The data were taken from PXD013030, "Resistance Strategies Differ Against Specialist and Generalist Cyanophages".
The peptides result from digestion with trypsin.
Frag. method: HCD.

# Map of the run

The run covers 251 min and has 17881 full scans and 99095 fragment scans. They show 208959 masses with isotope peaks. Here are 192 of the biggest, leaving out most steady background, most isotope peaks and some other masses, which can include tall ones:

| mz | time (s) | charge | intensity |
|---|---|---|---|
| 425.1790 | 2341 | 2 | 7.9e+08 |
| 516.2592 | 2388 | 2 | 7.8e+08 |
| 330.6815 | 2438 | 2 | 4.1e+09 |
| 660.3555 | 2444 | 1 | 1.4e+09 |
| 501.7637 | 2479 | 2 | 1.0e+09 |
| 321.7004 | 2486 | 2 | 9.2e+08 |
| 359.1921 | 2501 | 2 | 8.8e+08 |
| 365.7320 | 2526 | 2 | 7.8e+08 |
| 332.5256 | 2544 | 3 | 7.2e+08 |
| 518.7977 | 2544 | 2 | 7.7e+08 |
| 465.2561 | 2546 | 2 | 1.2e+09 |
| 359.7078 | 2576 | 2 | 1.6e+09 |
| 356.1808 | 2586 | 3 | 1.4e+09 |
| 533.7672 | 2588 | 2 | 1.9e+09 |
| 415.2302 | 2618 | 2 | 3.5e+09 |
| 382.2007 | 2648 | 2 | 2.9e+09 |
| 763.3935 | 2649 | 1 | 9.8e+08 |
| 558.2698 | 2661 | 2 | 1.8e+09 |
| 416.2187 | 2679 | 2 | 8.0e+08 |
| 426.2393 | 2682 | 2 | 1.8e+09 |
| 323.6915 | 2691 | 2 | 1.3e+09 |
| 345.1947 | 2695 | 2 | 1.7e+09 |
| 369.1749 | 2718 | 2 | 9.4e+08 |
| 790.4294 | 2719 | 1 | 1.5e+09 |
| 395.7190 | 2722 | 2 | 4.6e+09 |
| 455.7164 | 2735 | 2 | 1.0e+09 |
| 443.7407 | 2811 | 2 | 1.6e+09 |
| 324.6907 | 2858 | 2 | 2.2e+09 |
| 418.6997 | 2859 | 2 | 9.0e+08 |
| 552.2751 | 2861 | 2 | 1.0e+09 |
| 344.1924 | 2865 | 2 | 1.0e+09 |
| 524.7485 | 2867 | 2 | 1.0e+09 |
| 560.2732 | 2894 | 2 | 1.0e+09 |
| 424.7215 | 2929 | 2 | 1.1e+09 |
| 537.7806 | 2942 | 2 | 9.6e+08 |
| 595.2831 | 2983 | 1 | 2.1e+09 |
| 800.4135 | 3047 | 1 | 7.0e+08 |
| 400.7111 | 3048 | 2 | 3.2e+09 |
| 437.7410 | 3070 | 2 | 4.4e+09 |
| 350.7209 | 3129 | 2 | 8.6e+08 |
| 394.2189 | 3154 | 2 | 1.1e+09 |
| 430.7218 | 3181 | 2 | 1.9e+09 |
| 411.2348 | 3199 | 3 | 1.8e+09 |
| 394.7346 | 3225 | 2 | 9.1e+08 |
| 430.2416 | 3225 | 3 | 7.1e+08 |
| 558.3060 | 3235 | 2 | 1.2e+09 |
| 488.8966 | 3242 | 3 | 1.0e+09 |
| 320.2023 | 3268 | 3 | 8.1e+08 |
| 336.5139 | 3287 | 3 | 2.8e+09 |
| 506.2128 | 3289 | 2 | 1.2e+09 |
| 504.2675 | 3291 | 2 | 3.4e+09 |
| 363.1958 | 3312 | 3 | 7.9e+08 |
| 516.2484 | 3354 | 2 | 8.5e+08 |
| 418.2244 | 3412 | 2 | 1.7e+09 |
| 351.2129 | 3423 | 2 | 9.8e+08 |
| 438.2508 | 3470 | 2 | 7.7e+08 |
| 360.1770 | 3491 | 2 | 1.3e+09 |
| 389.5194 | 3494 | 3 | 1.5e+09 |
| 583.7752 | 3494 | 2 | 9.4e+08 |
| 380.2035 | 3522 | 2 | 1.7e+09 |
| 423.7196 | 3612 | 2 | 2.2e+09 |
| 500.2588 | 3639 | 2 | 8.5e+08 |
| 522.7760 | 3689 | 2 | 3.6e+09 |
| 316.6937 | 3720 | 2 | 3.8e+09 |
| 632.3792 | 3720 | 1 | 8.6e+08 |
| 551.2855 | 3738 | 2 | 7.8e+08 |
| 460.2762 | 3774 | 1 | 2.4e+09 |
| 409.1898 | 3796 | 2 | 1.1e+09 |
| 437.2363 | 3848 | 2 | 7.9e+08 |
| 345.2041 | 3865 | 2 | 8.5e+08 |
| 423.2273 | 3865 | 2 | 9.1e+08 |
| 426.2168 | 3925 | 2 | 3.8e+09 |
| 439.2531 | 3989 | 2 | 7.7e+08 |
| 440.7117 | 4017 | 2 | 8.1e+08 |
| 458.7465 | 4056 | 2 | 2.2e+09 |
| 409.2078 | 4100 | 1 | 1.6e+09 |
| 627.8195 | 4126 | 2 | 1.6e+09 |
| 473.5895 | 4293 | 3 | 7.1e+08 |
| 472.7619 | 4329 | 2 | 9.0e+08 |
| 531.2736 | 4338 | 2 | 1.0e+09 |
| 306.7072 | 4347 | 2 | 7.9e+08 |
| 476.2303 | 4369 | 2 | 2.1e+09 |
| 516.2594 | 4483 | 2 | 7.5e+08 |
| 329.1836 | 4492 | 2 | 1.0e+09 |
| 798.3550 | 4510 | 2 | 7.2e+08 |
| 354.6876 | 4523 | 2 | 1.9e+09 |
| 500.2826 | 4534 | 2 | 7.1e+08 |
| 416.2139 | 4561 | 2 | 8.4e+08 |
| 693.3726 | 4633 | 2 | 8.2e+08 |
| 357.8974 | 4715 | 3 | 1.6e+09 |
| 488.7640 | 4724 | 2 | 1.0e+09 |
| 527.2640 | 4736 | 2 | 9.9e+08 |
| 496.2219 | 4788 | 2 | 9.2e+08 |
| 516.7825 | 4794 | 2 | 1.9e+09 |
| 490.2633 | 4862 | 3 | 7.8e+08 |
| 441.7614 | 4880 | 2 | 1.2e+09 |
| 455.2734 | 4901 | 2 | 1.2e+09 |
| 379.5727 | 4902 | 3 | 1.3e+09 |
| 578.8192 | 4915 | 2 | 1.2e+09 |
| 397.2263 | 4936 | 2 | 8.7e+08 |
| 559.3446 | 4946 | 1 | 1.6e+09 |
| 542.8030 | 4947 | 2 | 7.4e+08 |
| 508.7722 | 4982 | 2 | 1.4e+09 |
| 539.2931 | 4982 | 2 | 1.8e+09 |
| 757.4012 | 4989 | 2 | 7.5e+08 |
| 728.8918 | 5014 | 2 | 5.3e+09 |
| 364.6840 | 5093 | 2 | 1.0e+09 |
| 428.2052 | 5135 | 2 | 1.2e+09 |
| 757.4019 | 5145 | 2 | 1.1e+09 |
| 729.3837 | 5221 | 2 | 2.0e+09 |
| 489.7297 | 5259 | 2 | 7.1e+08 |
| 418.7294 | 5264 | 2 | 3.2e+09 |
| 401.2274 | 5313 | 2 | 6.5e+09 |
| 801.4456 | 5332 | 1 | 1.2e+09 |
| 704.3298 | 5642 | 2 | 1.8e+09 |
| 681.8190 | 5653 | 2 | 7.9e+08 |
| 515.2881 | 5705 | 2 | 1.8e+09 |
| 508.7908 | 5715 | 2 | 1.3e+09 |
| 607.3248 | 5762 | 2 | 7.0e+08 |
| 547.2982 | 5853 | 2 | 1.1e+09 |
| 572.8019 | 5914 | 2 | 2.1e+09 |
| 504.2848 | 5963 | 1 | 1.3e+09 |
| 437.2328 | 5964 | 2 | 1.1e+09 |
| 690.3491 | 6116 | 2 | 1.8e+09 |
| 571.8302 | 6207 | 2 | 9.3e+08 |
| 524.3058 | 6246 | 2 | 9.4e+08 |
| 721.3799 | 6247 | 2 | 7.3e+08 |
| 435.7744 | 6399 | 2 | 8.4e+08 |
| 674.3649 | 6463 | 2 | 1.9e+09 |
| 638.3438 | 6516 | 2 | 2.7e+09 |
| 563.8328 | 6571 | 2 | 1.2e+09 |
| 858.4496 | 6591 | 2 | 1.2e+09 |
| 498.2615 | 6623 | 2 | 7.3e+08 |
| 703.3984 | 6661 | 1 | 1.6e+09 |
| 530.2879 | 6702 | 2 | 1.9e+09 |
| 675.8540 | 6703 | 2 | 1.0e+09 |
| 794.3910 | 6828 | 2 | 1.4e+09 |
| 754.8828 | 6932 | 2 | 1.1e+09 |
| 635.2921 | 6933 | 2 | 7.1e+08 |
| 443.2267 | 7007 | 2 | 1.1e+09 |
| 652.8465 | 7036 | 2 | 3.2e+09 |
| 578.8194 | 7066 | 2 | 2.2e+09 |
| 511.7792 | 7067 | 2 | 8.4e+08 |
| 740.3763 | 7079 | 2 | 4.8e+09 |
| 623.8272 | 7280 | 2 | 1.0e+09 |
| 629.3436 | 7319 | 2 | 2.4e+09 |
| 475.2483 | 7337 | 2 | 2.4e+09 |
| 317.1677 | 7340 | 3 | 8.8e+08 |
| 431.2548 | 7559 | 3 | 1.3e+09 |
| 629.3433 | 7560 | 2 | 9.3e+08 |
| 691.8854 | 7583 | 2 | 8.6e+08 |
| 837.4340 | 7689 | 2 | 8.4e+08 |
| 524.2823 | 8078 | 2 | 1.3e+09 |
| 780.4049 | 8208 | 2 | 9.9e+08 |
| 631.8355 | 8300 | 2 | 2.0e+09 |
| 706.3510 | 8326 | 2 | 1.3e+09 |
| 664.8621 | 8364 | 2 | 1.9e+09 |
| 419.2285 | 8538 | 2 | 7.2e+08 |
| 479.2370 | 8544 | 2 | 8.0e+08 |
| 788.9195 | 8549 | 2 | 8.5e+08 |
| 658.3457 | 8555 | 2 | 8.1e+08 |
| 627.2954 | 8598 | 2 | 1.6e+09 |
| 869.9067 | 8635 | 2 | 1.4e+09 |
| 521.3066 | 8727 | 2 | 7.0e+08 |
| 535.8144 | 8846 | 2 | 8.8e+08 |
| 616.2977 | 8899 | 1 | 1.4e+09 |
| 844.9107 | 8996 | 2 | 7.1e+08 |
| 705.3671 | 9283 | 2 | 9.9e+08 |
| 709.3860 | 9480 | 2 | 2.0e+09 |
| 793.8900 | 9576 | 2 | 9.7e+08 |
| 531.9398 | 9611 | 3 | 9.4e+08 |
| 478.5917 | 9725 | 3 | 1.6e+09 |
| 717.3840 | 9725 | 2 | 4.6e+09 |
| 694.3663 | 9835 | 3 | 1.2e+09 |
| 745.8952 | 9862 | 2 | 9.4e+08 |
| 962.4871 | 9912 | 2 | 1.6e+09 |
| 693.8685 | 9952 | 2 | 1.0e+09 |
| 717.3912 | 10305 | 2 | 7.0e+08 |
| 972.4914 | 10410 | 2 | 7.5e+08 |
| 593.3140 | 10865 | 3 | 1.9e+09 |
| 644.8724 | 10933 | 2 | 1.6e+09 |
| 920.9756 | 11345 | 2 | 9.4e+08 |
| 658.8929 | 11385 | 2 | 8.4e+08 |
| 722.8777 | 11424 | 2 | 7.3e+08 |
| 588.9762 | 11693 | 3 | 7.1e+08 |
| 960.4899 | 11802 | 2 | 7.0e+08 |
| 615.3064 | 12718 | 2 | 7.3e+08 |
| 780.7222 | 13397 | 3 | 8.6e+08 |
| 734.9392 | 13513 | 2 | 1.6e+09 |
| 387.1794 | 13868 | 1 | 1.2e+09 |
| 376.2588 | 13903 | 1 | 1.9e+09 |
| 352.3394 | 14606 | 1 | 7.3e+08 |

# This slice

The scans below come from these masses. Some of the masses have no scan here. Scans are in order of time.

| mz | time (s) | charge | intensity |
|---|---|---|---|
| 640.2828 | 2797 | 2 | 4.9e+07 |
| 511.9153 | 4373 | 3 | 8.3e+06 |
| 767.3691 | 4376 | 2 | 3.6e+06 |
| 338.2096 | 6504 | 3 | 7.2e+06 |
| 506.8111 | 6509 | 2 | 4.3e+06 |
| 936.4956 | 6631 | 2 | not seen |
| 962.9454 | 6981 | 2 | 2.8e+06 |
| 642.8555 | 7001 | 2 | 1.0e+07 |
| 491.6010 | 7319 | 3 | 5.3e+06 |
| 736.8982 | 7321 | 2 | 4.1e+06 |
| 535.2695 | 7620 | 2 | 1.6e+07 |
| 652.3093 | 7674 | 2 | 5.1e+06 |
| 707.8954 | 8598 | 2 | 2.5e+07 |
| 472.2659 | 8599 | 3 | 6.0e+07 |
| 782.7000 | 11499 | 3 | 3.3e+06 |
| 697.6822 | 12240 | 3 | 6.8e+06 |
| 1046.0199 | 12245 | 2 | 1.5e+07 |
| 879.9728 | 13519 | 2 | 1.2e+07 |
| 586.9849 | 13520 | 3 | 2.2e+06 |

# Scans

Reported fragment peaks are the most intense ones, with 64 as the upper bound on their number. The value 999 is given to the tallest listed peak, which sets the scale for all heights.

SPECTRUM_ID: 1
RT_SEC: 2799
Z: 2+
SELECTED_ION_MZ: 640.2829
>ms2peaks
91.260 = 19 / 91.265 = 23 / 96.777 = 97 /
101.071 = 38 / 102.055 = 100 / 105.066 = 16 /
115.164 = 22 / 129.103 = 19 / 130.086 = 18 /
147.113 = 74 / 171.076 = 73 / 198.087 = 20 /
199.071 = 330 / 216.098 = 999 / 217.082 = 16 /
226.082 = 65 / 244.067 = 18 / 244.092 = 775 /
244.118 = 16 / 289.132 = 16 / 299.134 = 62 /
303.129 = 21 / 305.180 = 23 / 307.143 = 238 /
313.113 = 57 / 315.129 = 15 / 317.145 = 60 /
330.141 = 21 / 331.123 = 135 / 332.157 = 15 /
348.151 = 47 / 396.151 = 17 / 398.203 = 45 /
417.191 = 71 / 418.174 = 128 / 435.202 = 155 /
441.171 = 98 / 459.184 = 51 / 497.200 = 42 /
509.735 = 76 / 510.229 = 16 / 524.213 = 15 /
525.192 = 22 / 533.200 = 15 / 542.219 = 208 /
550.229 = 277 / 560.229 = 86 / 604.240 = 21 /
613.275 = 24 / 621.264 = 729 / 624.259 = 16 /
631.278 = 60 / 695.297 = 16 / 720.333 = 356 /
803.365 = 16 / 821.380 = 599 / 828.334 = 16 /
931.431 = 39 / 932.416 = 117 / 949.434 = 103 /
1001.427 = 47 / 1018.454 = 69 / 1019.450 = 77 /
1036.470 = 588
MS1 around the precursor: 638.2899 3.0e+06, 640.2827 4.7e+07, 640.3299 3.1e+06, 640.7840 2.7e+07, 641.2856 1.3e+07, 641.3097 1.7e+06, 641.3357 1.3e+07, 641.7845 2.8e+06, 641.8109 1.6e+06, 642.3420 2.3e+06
Explained peaks:
147.113	y1
307.143	y2
435.202	y3
550.229	y4
621.264	y5
720.333	y6
821.380	y7
949.434	y8
1036.470	y9
244.092	b2
331.123	b3
459.184	b4
560.229	b5
129.103	y1-18
130.086	y1-17
289.132	y2-18
417.191	y3-18
418.174	y3-17
533.200	y4-17
604.240	y5-17
803.365	y7-18
931.431	y8-18
932.416	y8-17
1018.454	y9-18
1019.450	y9-17
509.735	y9-18^2+
510.229	y9-17^2+
226.082	b2-18
313.113	b3-18
441.171	b4-18
542.219	b5-18
828.334	b8-17
216.098	a2
303.129	a3
631.278	p-18^2+
199.071	internal ES-18
217.082	internal ES
299.134	internal SQT-18
315.129	internal ADQ
317.145	internal SQT
101.071	immonium Q
102.055	immonium E
Proposed peptides:
  [Carbamidomethyl]-GESQTVADQC[Carbamidomethyl]K (tentative)
  GE[Carbamidomethyl]SQTVADQC[Carbamidomethyl]K (speculative)
Localization is not certain.

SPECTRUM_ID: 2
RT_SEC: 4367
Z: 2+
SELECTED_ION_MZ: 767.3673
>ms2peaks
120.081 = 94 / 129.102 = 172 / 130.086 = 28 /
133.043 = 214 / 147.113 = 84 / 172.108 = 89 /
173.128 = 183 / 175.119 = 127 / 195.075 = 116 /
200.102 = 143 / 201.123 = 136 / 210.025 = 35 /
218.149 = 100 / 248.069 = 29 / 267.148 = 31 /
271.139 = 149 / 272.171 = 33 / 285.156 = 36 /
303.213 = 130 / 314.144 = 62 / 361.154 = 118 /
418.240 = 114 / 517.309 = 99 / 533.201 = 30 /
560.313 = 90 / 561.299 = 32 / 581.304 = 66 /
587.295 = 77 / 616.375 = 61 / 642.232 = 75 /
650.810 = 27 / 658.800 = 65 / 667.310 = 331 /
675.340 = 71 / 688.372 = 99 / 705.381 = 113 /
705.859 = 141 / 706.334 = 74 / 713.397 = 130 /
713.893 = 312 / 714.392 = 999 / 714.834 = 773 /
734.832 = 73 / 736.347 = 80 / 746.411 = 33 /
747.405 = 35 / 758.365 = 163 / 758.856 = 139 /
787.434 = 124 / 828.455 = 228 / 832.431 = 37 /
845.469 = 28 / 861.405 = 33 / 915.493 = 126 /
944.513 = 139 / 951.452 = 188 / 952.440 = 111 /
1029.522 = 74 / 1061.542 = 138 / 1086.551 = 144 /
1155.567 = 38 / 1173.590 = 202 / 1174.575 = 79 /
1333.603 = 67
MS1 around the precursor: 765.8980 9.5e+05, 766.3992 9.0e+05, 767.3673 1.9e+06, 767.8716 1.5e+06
Explained peaks:
147.113	y1
303.213	y2
418.240	y3
517.309	y4
616.375	y5
828.455	y7
915.493	y8
1029.522	y9
1086.551	y10
1173.590	y11
587.295	y11^2+
1333.603	y12
667.310	y12^2+
201.123	b2
361.154	b3
129.102	y1-18
130.086	y1-17
713.397	y6-18
1155.567	y11-18
658.800	y12-17^2+
173.128	a2
758.365	p-18^2+
758.856	p-17^2+
248.069	internal C[Carbamidomethyl]S
133.043	immonium C(cam)
Proposed peptides:
  SLC[Carbamidomethyl]SGNSPDVVDRK (firm)

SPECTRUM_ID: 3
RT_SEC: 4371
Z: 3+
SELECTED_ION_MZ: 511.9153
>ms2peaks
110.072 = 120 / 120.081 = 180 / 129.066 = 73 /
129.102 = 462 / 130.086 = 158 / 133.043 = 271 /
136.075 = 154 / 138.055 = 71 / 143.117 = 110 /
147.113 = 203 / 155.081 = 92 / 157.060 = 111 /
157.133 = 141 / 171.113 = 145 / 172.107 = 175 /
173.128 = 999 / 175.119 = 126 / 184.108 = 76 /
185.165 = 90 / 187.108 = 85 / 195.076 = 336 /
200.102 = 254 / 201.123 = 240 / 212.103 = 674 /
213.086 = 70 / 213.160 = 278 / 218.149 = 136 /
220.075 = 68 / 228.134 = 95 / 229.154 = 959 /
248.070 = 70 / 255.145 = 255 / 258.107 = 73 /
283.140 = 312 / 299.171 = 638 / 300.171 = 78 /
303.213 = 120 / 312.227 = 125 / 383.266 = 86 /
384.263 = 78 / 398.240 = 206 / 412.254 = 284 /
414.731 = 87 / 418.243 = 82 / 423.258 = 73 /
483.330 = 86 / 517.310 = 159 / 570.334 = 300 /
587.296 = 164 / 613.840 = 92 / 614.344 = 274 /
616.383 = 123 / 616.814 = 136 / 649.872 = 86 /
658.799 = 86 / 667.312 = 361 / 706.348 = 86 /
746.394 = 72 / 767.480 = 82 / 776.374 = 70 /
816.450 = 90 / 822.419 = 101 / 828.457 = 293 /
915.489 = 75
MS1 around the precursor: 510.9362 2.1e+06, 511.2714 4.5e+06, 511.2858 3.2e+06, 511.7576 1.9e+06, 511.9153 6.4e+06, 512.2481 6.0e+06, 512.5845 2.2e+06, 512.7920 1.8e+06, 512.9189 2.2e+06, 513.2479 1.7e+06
The same neutral mass as scan 2, at another charge and at about the same time. The peaks in common include scan 2's y2, y3, y4, y5, y7, y8, y11^2+ and y12^2+.
Explained peaks:
147.113	y1
303.213	y2
418.243	y3
517.310	y4
616.383	y5
828.457	y7
414.731	y7^2+
915.489	y8
587.296	y11^2+
667.312	y12^2+
201.123	b2
129.102	y1-18
130.086	y1-17
658.799	y12-17^2+
173.128	a2
133.043	immonium C(cam)
Proposed peptides:
  SLC[Carbamidomethyl]SGNSPDVVDRK (firm)

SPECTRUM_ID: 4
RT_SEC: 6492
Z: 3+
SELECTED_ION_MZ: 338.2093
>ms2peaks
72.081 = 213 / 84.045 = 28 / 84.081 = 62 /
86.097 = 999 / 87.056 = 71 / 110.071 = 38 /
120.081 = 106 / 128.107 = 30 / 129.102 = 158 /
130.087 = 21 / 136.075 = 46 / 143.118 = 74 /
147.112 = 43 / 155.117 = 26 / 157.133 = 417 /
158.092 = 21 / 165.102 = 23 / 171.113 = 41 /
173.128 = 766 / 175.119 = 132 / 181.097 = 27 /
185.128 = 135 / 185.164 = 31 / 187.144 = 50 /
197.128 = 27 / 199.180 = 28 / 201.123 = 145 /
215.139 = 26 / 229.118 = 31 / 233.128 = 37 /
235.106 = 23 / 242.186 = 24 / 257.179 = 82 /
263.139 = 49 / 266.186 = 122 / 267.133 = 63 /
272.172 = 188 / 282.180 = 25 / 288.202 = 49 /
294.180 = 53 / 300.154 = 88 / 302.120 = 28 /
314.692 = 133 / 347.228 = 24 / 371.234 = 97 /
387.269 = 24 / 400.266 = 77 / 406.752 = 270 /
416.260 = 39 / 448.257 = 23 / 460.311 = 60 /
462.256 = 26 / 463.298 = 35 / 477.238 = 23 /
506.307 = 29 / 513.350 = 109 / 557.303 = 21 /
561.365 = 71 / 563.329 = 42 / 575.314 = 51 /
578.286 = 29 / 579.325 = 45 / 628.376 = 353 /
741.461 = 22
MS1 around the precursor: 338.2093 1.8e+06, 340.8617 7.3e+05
Explained peaks:
175.119	y1
272.172	y2
400.266	y3
513.350	y4
257.179	y4^2+
628.376	y5
314.692	y5^2+
406.752	y7^2+
463.298	y8^2+
201.123	b2
158.092	y1-17
173.128	a2
157.133	internal LA-28
185.128	internal LA
229.118	internal ID
242.186	internal LK
300.154	internal AID
84.081	immonium K-17
86.097	immonium L/I
Proposed peptides:
  SLAIDLKPR (firm)

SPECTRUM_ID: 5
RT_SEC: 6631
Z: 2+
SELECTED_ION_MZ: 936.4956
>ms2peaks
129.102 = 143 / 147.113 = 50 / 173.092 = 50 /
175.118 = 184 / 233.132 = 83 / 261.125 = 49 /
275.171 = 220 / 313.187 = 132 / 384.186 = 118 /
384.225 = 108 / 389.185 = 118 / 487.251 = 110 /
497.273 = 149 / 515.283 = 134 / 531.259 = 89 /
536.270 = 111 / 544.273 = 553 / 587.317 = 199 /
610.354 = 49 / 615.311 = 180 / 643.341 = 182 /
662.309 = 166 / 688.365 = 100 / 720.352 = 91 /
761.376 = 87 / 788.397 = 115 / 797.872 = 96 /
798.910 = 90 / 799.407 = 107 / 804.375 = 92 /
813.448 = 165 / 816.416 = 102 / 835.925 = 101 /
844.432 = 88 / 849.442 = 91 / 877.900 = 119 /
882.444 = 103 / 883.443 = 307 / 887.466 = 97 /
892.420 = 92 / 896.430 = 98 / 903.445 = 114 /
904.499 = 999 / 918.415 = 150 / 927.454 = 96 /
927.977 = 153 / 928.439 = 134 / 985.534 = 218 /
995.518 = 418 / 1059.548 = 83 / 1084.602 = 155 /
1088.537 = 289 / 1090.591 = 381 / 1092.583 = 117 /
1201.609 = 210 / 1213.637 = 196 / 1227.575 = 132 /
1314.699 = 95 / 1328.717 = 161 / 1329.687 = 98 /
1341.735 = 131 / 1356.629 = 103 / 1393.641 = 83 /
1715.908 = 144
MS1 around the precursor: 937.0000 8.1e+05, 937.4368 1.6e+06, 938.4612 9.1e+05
Explained peaks:
147.113	y1
275.171	y3
487.251	y5
544.273	y6
643.341	y7
813.448	y9
985.534	y11
1084.602	y12
1213.637	y13
1341.735	y14
844.432	y17^2+
313.187	b3
384.225	b4
531.259	b5
788.397	b7
887.466	b8
1059.548	b10
1328.717	b13
799.407	b16^2+
129.102	y1-18
835.925	y17-17^2+
904.499	p-64^2+
927.977	p-17^2+
Proposed peptides:
  AIQAM[Oxidation]KEVTAGLVGPDAGK (firm)

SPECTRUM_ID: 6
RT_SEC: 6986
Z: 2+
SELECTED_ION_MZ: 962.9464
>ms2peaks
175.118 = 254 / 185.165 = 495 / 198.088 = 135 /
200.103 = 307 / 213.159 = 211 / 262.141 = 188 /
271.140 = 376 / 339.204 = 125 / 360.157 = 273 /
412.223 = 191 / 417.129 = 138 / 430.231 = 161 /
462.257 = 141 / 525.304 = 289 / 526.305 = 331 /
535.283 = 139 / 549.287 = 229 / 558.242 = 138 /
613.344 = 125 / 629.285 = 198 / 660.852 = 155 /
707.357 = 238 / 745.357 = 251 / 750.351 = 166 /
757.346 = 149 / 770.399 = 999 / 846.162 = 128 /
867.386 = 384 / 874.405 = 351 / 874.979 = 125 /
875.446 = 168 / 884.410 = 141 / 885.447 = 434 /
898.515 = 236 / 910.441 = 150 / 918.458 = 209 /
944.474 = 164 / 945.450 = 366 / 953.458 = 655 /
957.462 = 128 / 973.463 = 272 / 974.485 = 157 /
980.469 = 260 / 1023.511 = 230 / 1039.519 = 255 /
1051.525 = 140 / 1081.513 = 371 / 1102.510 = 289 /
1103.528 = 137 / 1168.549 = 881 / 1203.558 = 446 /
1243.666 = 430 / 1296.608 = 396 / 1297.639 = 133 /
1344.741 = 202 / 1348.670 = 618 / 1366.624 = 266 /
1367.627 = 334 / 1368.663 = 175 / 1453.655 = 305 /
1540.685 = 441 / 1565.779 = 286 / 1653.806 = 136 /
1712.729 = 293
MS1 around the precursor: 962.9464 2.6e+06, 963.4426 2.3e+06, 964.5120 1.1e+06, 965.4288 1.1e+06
Explained peaks:
262.141	y2
462.257	y4
549.287	y5
707.357	y7
867.386	y8
980.469	y9
1081.513	y10
1168.549	y11
1296.608	y12
1712.729	y16
213.159	b2
558.242	b5
629.285	b6
185.165	a2
430.231	internal QSTL
Proposed peptides:
  VIDDDAQSTLC[Carbamidomethyl]SASTVDK (firm)

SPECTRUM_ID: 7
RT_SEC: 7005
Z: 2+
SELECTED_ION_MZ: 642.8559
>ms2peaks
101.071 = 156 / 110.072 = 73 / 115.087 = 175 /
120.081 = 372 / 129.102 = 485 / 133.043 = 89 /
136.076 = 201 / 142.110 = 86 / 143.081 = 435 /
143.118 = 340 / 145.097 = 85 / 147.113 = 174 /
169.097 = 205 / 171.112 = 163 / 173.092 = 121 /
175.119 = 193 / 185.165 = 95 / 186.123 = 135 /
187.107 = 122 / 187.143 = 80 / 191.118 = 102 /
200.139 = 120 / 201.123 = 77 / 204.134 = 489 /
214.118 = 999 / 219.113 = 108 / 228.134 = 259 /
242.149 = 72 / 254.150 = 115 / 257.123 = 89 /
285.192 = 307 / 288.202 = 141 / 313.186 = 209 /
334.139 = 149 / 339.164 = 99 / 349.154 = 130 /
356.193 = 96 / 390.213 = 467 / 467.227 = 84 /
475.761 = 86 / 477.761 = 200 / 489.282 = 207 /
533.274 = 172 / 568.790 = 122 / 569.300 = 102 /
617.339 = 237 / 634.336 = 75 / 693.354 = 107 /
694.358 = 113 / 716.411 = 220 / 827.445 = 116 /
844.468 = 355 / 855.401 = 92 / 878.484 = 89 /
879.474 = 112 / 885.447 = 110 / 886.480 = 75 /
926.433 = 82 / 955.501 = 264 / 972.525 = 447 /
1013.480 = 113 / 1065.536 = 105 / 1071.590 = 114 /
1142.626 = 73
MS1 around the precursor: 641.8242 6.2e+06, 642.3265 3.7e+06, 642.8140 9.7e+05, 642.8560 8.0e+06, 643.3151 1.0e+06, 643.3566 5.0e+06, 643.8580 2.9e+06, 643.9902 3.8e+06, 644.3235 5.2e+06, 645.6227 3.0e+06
Explained peaks:
147.113	y1
204.134	y2
390.213	y3
489.282	y4
617.339	y5
716.411	y6
844.468	y7
972.525	y8
1071.590	y9
1142.626	y10
143.081	b2
214.118	b3
313.186	b4
569.300	b6
129.102	y1-18
187.107	y2-17
827.445	y7-17
955.501	y8-17
115.087	a2
186.123	a3
285.192	a4
634.336	p-17^2+
143.118	internal AV-28
171.112	internal AV
200.139	internal VQ-28
228.134	internal VQ
242.149	internal AAV
257.123	internal QQ
356.193	internal VQQ
101.071	immonium Q
Proposed peptides:
  AAAVQQVQVWGK (firm)

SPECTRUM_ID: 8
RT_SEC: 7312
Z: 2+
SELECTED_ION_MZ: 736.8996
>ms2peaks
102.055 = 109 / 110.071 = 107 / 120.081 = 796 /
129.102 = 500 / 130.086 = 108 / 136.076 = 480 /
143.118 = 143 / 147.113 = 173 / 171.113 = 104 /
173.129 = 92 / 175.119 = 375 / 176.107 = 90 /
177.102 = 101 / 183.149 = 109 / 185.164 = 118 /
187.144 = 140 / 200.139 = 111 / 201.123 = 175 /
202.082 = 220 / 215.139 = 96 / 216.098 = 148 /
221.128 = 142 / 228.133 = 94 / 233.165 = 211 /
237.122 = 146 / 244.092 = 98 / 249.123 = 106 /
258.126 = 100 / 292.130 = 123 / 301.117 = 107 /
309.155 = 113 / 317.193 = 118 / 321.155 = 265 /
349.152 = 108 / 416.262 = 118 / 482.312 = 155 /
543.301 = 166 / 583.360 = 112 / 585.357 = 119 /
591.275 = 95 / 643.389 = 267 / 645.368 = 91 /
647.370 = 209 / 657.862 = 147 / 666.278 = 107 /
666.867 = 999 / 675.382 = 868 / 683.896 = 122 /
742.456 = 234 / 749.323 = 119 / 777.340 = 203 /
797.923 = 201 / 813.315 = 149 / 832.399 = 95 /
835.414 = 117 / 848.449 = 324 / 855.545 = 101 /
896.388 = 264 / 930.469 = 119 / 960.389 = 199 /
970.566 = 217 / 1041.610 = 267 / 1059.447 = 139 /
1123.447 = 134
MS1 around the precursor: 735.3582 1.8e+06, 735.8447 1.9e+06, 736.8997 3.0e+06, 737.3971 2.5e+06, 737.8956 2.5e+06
Explained peaks:
175.119	y1
317.193	y3
416.262	y4
643.389	y6
742.456	y7
855.545	y8
970.566	y9
1041.610	y10
585.357	y11^2+
Proposed peptides:
  [Acetyl]-M[Oxidation]NKADLVNLVAAR (good)

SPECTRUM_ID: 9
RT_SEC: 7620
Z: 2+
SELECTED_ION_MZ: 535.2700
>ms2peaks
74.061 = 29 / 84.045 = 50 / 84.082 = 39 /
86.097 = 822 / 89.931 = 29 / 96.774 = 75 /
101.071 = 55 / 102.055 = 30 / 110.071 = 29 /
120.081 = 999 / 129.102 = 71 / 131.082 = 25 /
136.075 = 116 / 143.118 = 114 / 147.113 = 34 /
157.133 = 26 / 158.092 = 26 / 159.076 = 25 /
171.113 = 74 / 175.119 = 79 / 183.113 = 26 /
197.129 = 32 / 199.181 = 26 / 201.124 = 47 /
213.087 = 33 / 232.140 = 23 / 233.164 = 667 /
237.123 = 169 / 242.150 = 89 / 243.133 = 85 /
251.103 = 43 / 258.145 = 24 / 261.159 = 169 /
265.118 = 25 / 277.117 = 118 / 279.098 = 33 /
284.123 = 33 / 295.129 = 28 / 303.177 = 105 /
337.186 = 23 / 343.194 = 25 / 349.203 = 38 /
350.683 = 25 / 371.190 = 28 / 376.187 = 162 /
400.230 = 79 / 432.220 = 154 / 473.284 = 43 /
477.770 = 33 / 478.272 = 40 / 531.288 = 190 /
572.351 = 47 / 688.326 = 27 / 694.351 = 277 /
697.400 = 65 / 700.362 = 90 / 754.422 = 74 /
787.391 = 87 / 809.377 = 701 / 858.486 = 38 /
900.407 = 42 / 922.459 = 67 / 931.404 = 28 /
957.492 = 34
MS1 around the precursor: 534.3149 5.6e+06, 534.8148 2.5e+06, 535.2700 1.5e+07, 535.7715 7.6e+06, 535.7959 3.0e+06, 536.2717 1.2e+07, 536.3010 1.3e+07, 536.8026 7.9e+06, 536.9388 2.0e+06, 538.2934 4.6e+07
Explained peaks:
175.119	y1
232.140	y2
303.177	y3
432.220	y4
531.288	y5
694.351	y6
809.377	y7
922.459	y8
261.159	b2
376.187	b3
158.092	y1-17
233.164	a2
251.103	internal DY-28
279.098	internal DY
84.045	immonium E-18
86.097	immonium L/I
102.055	immonium E
120.081	immonium F
136.075	immonium Y
Proposed peptides:
  FLDYVEAGR (firm)

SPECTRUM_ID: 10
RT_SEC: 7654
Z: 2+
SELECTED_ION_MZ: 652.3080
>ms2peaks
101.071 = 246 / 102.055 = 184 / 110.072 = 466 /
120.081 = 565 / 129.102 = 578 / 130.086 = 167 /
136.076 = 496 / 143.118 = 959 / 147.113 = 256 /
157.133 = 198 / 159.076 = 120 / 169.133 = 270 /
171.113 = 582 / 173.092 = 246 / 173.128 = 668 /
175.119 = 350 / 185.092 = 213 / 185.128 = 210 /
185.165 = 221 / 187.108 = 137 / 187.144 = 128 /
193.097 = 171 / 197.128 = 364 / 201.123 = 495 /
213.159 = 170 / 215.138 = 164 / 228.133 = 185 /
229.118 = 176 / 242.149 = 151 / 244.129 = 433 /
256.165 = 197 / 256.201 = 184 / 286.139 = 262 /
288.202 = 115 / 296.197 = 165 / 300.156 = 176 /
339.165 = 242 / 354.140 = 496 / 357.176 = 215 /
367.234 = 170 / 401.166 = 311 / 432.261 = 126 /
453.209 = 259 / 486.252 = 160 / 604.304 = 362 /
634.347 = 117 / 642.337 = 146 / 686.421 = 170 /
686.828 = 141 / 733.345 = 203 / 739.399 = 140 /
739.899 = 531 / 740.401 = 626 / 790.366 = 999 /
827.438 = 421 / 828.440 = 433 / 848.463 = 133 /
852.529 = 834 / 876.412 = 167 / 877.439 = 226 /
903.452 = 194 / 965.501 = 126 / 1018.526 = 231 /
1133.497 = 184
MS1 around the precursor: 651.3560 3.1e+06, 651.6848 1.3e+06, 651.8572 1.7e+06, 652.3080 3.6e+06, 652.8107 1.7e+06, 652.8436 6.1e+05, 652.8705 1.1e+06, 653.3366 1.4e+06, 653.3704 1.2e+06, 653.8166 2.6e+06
Explained peaks:
175.119	y1
432.261	y4
604.304	y6
733.345	y7
790.366	y8
903.452	y9
1133.497	y11
171.113	b2
286.139	b3
401.166	b4
143.118	a2
300.156	internal LGE
357.176	internal LGEG
102.055	immonium E
Proposed peptides:
  GLDDLGEGDLSGR (firm)

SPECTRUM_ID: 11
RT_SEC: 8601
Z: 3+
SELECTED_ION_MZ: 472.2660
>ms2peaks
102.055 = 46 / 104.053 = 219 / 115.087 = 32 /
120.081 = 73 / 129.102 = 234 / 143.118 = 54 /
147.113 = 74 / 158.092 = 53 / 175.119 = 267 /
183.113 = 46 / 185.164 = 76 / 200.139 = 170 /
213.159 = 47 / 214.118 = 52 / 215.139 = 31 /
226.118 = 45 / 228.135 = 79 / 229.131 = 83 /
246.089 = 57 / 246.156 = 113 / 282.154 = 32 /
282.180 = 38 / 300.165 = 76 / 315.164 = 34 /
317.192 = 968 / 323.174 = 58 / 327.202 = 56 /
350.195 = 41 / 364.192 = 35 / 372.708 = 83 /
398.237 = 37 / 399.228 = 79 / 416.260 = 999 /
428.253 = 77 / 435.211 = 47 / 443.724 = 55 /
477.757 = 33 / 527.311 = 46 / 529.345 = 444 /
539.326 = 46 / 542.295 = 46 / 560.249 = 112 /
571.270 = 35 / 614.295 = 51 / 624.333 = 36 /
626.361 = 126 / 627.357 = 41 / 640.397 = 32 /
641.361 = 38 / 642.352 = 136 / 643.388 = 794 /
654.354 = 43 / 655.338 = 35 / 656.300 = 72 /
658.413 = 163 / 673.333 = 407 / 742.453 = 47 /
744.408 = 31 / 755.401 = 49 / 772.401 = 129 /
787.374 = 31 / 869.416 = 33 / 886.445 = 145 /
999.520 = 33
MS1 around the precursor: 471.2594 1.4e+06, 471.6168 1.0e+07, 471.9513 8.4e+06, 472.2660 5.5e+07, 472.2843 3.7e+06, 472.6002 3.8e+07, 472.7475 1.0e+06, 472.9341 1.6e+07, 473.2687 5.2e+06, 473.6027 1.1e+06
Relative to scan 8, the neutral mass is about 58.01 Da lighter. Shared peaks include that scan's y1, y3, y4, y6 and y7.
Explained peaks:
175.119	y1
246.156	y2
317.192	y3
416.260	y4
529.345	y5
643.388	y6
742.453	y7
246.089	b2
560.249	b5
673.333	b6
772.401	b7
886.445	b8
443.724	b8^2+
999.520	b9
158.092	y1-17
229.131	y2-17
300.165	y3-17
626.361	y6-17
656.300	b6-17
869.416	b8-17
435.211	b8-17^2+
744.408	a7
185.164	internal LV-28
200.139	internal KA
213.159	internal LV
214.118	internal VN
228.135	internal NL
315.164	internal KAD
327.202	internal LVN
398.237	internal NLVA
428.253	internal KADL
104.053	immonium M
Proposed peptides:
  MNKADLVNLVAAR (firm)

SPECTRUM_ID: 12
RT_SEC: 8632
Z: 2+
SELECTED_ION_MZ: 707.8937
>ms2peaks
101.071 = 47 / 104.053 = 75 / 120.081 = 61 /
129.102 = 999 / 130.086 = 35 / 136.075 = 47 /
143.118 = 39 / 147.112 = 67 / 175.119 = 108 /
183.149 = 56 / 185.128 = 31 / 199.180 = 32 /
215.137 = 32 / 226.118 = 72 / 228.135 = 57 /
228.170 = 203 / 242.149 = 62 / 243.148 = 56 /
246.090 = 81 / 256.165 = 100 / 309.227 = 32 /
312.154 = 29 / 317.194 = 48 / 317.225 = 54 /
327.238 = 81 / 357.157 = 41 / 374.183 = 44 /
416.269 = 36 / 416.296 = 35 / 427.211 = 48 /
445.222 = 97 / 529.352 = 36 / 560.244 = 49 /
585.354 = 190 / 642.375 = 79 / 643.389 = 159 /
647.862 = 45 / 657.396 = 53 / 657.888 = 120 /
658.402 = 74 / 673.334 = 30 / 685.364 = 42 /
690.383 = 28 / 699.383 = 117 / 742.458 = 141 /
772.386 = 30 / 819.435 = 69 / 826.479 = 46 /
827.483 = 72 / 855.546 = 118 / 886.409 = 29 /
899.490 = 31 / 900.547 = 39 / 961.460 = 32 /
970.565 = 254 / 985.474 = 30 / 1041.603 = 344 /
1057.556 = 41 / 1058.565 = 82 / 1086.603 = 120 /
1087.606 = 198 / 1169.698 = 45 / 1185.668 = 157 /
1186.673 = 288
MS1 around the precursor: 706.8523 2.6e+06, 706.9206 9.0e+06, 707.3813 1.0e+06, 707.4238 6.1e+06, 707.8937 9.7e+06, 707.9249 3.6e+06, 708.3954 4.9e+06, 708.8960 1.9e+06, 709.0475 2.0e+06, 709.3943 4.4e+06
The same neutral mass as scan 11, at another charge. Shared peaks include that scan's b2, b5, b6, y1, y3, y6 and y7.
Explained peaks:
175.119	y1
317.194	y3
643.389	y6
742.458	y7
855.546	y8
970.565	y9
1041.603	y10
1169.698	y11
585.354	y11^2+
642.375	y12^2+
246.090	b2
374.183	b3
445.222	b4
560.244	b5
673.334	b6
357.157	b3-17
427.211	b4-18
699.383	p-17^2+
242.149	internal VAA
104.053	immonium M
Proposed peptides:
  MNKADLVNLVAAR (firm)

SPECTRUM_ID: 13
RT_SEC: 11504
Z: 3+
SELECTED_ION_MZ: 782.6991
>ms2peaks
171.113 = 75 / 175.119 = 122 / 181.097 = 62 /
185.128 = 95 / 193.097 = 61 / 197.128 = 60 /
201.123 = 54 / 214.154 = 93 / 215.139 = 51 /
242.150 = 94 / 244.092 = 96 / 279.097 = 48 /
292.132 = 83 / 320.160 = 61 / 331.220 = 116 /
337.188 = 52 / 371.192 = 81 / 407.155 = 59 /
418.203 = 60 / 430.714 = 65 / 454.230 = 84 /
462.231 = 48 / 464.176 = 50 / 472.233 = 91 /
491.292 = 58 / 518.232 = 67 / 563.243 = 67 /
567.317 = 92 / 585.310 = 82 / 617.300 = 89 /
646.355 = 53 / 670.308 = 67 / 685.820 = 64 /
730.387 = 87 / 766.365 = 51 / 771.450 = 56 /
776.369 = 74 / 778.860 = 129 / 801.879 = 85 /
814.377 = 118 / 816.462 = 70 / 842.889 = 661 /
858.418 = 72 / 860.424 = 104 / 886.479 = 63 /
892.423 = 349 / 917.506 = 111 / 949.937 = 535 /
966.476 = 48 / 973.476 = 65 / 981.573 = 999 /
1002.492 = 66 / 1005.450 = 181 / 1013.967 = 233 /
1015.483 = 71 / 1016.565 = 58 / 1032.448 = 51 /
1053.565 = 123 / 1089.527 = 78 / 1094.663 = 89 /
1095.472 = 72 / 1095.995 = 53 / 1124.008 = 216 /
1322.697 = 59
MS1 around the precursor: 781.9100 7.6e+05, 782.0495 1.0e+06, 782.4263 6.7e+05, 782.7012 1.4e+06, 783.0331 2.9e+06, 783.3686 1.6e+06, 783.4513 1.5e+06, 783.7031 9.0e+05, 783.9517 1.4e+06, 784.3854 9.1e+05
Explained peaks:
175.119	y1
331.220	y2
860.424	y7
430.714	y7^2+
685.820	y11^2+
778.860	y12^2+
814.377	y13^2+
842.889	y14^2+
892.423	y15^2+
949.937	y16^2+
1013.967	y17^2+
1124.008	y19^2+
320.160	b3
563.243	b5
1005.450	y17-17^2+
244.092	internal QD
407.155	internal YQD
464.176	internal GYQD
Proposed peptides:
  VGYQDVGAWTFFDSTPEDRR (firm)

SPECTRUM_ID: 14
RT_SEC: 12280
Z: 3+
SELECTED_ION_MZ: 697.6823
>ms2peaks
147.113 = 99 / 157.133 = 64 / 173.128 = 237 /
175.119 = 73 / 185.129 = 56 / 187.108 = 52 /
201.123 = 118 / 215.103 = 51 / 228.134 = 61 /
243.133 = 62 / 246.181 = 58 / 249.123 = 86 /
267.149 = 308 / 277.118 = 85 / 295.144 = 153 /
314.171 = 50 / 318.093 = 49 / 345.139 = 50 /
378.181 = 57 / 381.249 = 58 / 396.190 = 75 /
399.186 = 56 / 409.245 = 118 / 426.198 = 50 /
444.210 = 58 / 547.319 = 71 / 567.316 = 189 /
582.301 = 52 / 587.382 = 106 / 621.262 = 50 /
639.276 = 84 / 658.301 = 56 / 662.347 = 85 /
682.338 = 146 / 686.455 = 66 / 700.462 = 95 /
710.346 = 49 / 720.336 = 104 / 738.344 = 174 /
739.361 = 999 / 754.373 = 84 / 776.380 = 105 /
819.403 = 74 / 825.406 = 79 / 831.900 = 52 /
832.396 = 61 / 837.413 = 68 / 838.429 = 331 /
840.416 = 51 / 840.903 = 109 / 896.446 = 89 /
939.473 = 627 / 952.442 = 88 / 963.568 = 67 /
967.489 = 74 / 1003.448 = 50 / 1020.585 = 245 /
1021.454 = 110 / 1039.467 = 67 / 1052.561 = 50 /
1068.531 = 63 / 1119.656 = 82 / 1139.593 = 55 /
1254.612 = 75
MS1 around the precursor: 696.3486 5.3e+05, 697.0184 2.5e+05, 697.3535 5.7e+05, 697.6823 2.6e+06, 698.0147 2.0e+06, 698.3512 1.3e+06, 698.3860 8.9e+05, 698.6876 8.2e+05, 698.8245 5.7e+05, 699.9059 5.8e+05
Explained peaks:
147.113	y1
246.181	y2
409.245	y3
567.316	y5
682.338	y6
739.361	y7
838.429	y8
939.473	y9
1052.561	y10
1139.593	y11
1254.612	y12
295.144	b2
396.190	b3
639.276	b6
738.344	b7
837.413	b8
952.442	b9
1039.467	b10
378.181	b3-18
621.262	b6-18
720.336	b7-18
819.403	b8-18
1021.454	b10-18
267.149	a2
710.346	a7
173.128	internal SI-28
187.108	internal DV-28
201.123	internal SI
215.103	internal DV
249.123	internal FT
314.171	internal DVV
345.139	internal TAGD
Proposed peptides:
  FFTAGDVVDSITVGDGTYVK (firm)

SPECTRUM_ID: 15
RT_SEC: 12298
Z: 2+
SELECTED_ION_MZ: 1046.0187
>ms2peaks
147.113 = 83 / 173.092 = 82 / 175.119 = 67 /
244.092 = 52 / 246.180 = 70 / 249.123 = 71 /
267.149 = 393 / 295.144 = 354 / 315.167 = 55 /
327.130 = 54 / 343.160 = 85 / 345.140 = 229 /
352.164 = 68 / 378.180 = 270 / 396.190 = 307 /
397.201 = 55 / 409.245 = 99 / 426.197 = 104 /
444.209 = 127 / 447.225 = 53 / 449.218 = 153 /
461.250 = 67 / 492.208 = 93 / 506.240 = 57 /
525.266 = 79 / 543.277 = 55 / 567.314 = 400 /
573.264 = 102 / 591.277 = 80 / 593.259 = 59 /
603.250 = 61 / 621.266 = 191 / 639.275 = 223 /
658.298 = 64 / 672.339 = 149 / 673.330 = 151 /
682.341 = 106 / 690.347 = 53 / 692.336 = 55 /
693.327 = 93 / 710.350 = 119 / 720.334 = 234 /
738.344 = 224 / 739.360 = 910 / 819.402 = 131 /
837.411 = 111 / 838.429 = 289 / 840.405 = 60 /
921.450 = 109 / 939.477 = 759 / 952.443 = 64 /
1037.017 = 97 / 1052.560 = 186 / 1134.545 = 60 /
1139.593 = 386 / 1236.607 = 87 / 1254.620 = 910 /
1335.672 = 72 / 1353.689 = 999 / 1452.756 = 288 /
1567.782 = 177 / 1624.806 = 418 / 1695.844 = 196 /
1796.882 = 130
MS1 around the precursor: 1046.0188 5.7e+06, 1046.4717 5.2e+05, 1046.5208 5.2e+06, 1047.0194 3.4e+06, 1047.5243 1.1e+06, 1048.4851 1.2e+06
Same neutral mass as scan 14, at another charge and at about the same time. Recurring here: that scan's y5, y6, y7, y8, y9, y10, y11 and y12.
Explained peaks:
147.113	y1
246.180	y2
409.245	y3
567.314	y5
682.341	y6
739.360	y7
838.429	y8
939.477	y9
1052.560	y10
1139.593	y11
1254.620	y12
1353.689	y13
1452.756	y14
1567.782	y15
1624.806	y16
1695.844	y17
1796.882	y18
295.144	b2
396.190	b3
639.275	b6
738.344	b7
837.411	b8
952.443	b9
1236.607	y12-18
1335.672	y13-18
378.180	b3-18
449.218	b4-18
506.240	b5-18
621.266	b6-18
720.334	b7-18
819.402	b8-18
1134.545	b11-18
267.149	a2
710.350	a7
1037.017	p-18^2+
173.092	internal TA
244.092	internal AGD
249.123	internal FT
343.160	internal AGDV
345.140	internal TAGD
Proposed peptides:
  FFTAGDVVDSITVGDGTYVK (firm)

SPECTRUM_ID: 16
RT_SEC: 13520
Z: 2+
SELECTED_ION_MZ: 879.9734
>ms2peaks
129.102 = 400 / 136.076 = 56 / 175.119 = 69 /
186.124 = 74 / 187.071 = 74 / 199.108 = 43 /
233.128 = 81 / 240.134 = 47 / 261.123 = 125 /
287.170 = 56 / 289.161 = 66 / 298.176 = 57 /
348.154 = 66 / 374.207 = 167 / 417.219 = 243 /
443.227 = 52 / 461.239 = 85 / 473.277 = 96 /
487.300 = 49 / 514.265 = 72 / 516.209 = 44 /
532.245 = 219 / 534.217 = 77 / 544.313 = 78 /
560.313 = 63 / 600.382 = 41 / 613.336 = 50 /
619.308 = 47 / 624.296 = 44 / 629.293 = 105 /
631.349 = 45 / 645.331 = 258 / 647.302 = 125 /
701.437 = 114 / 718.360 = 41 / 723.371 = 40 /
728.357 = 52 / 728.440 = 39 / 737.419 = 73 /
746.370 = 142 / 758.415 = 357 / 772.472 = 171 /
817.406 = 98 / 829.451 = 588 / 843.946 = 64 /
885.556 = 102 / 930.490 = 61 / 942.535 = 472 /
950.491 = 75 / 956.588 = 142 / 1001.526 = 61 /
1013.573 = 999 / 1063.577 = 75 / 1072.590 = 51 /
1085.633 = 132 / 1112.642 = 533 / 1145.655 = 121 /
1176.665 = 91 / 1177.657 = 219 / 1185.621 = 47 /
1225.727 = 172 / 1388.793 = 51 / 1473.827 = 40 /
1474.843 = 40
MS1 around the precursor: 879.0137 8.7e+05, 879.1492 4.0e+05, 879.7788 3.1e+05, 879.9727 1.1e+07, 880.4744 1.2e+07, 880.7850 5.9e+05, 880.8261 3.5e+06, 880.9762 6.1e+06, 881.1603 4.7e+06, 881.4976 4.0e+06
Explained peaks:
175.119	y1
289.161	y3
417.219	y4
532.245	y5
645.331	y6
758.415	y7
829.451	y8
942.535	y9
1013.573	y10
1112.642	y11
1225.727	y12
1388.793	y13
187.071	b2
534.217	b5
647.302	b6
746.370	b7
817.406	b8
930.490	b9
1001.526	b10
516.209	b5-18
629.293	b6-18
728.357	b7-18
619.308	a6
233.128	internal PY-28
261.123	internal PY
348.154	internal SPY
374.207	internal PYL
461.239	internal SPYL
473.277	internal PYLV
544.313	internal PYLVA
136.076	immonium Y
Proposed peptides:
  ADSPYLVALALIDQGGR (firm)

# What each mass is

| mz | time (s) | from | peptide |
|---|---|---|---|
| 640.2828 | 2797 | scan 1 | [Carbamidomethyl]-GESQTVADQC[Carbamidomethyl]K (uncertain) |
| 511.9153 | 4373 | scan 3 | SLC[Carbamidomethyl]SGNSPDVVDRK |
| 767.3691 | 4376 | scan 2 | SLC[Carbamidomethyl]SGNSPDVVDRK |
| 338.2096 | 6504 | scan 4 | SLAIDLKPR |
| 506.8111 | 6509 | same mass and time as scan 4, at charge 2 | SLAIDLKPR |
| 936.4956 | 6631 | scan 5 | AIQAM[Oxidation]KEVTAGLVGPDAGK |
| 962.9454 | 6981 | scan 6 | VIDDDAQSTLC[Carbamidomethyl]SASTVDK |
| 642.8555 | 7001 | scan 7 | AAAVQQVQVWGK |
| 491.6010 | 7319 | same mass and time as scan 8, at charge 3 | [Acetyl]-M[Oxidation]NKADLVNLVAAR |
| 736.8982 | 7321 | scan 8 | [Acetyl]-M[Oxidation]NKADLVNLVAAR |
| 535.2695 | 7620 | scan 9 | FLDYVEAGR |
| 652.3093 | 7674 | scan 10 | GLDDLGEGDLSGR |
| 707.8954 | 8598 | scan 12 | MNKADLVNLVAAR |
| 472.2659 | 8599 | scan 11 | MNKADLVNLVAAR |
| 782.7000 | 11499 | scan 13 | VGYQDVGAWTFFDSTPEDRR |
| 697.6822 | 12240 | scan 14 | FFTAGDVVDSITVGDGTYVK |
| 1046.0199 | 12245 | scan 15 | FFTAGDVVDSITVGDGTYVK |
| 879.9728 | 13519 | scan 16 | ADSPYLVALALIDQGGR |
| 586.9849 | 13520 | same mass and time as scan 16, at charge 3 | ADSPYLVALALIDQGGR |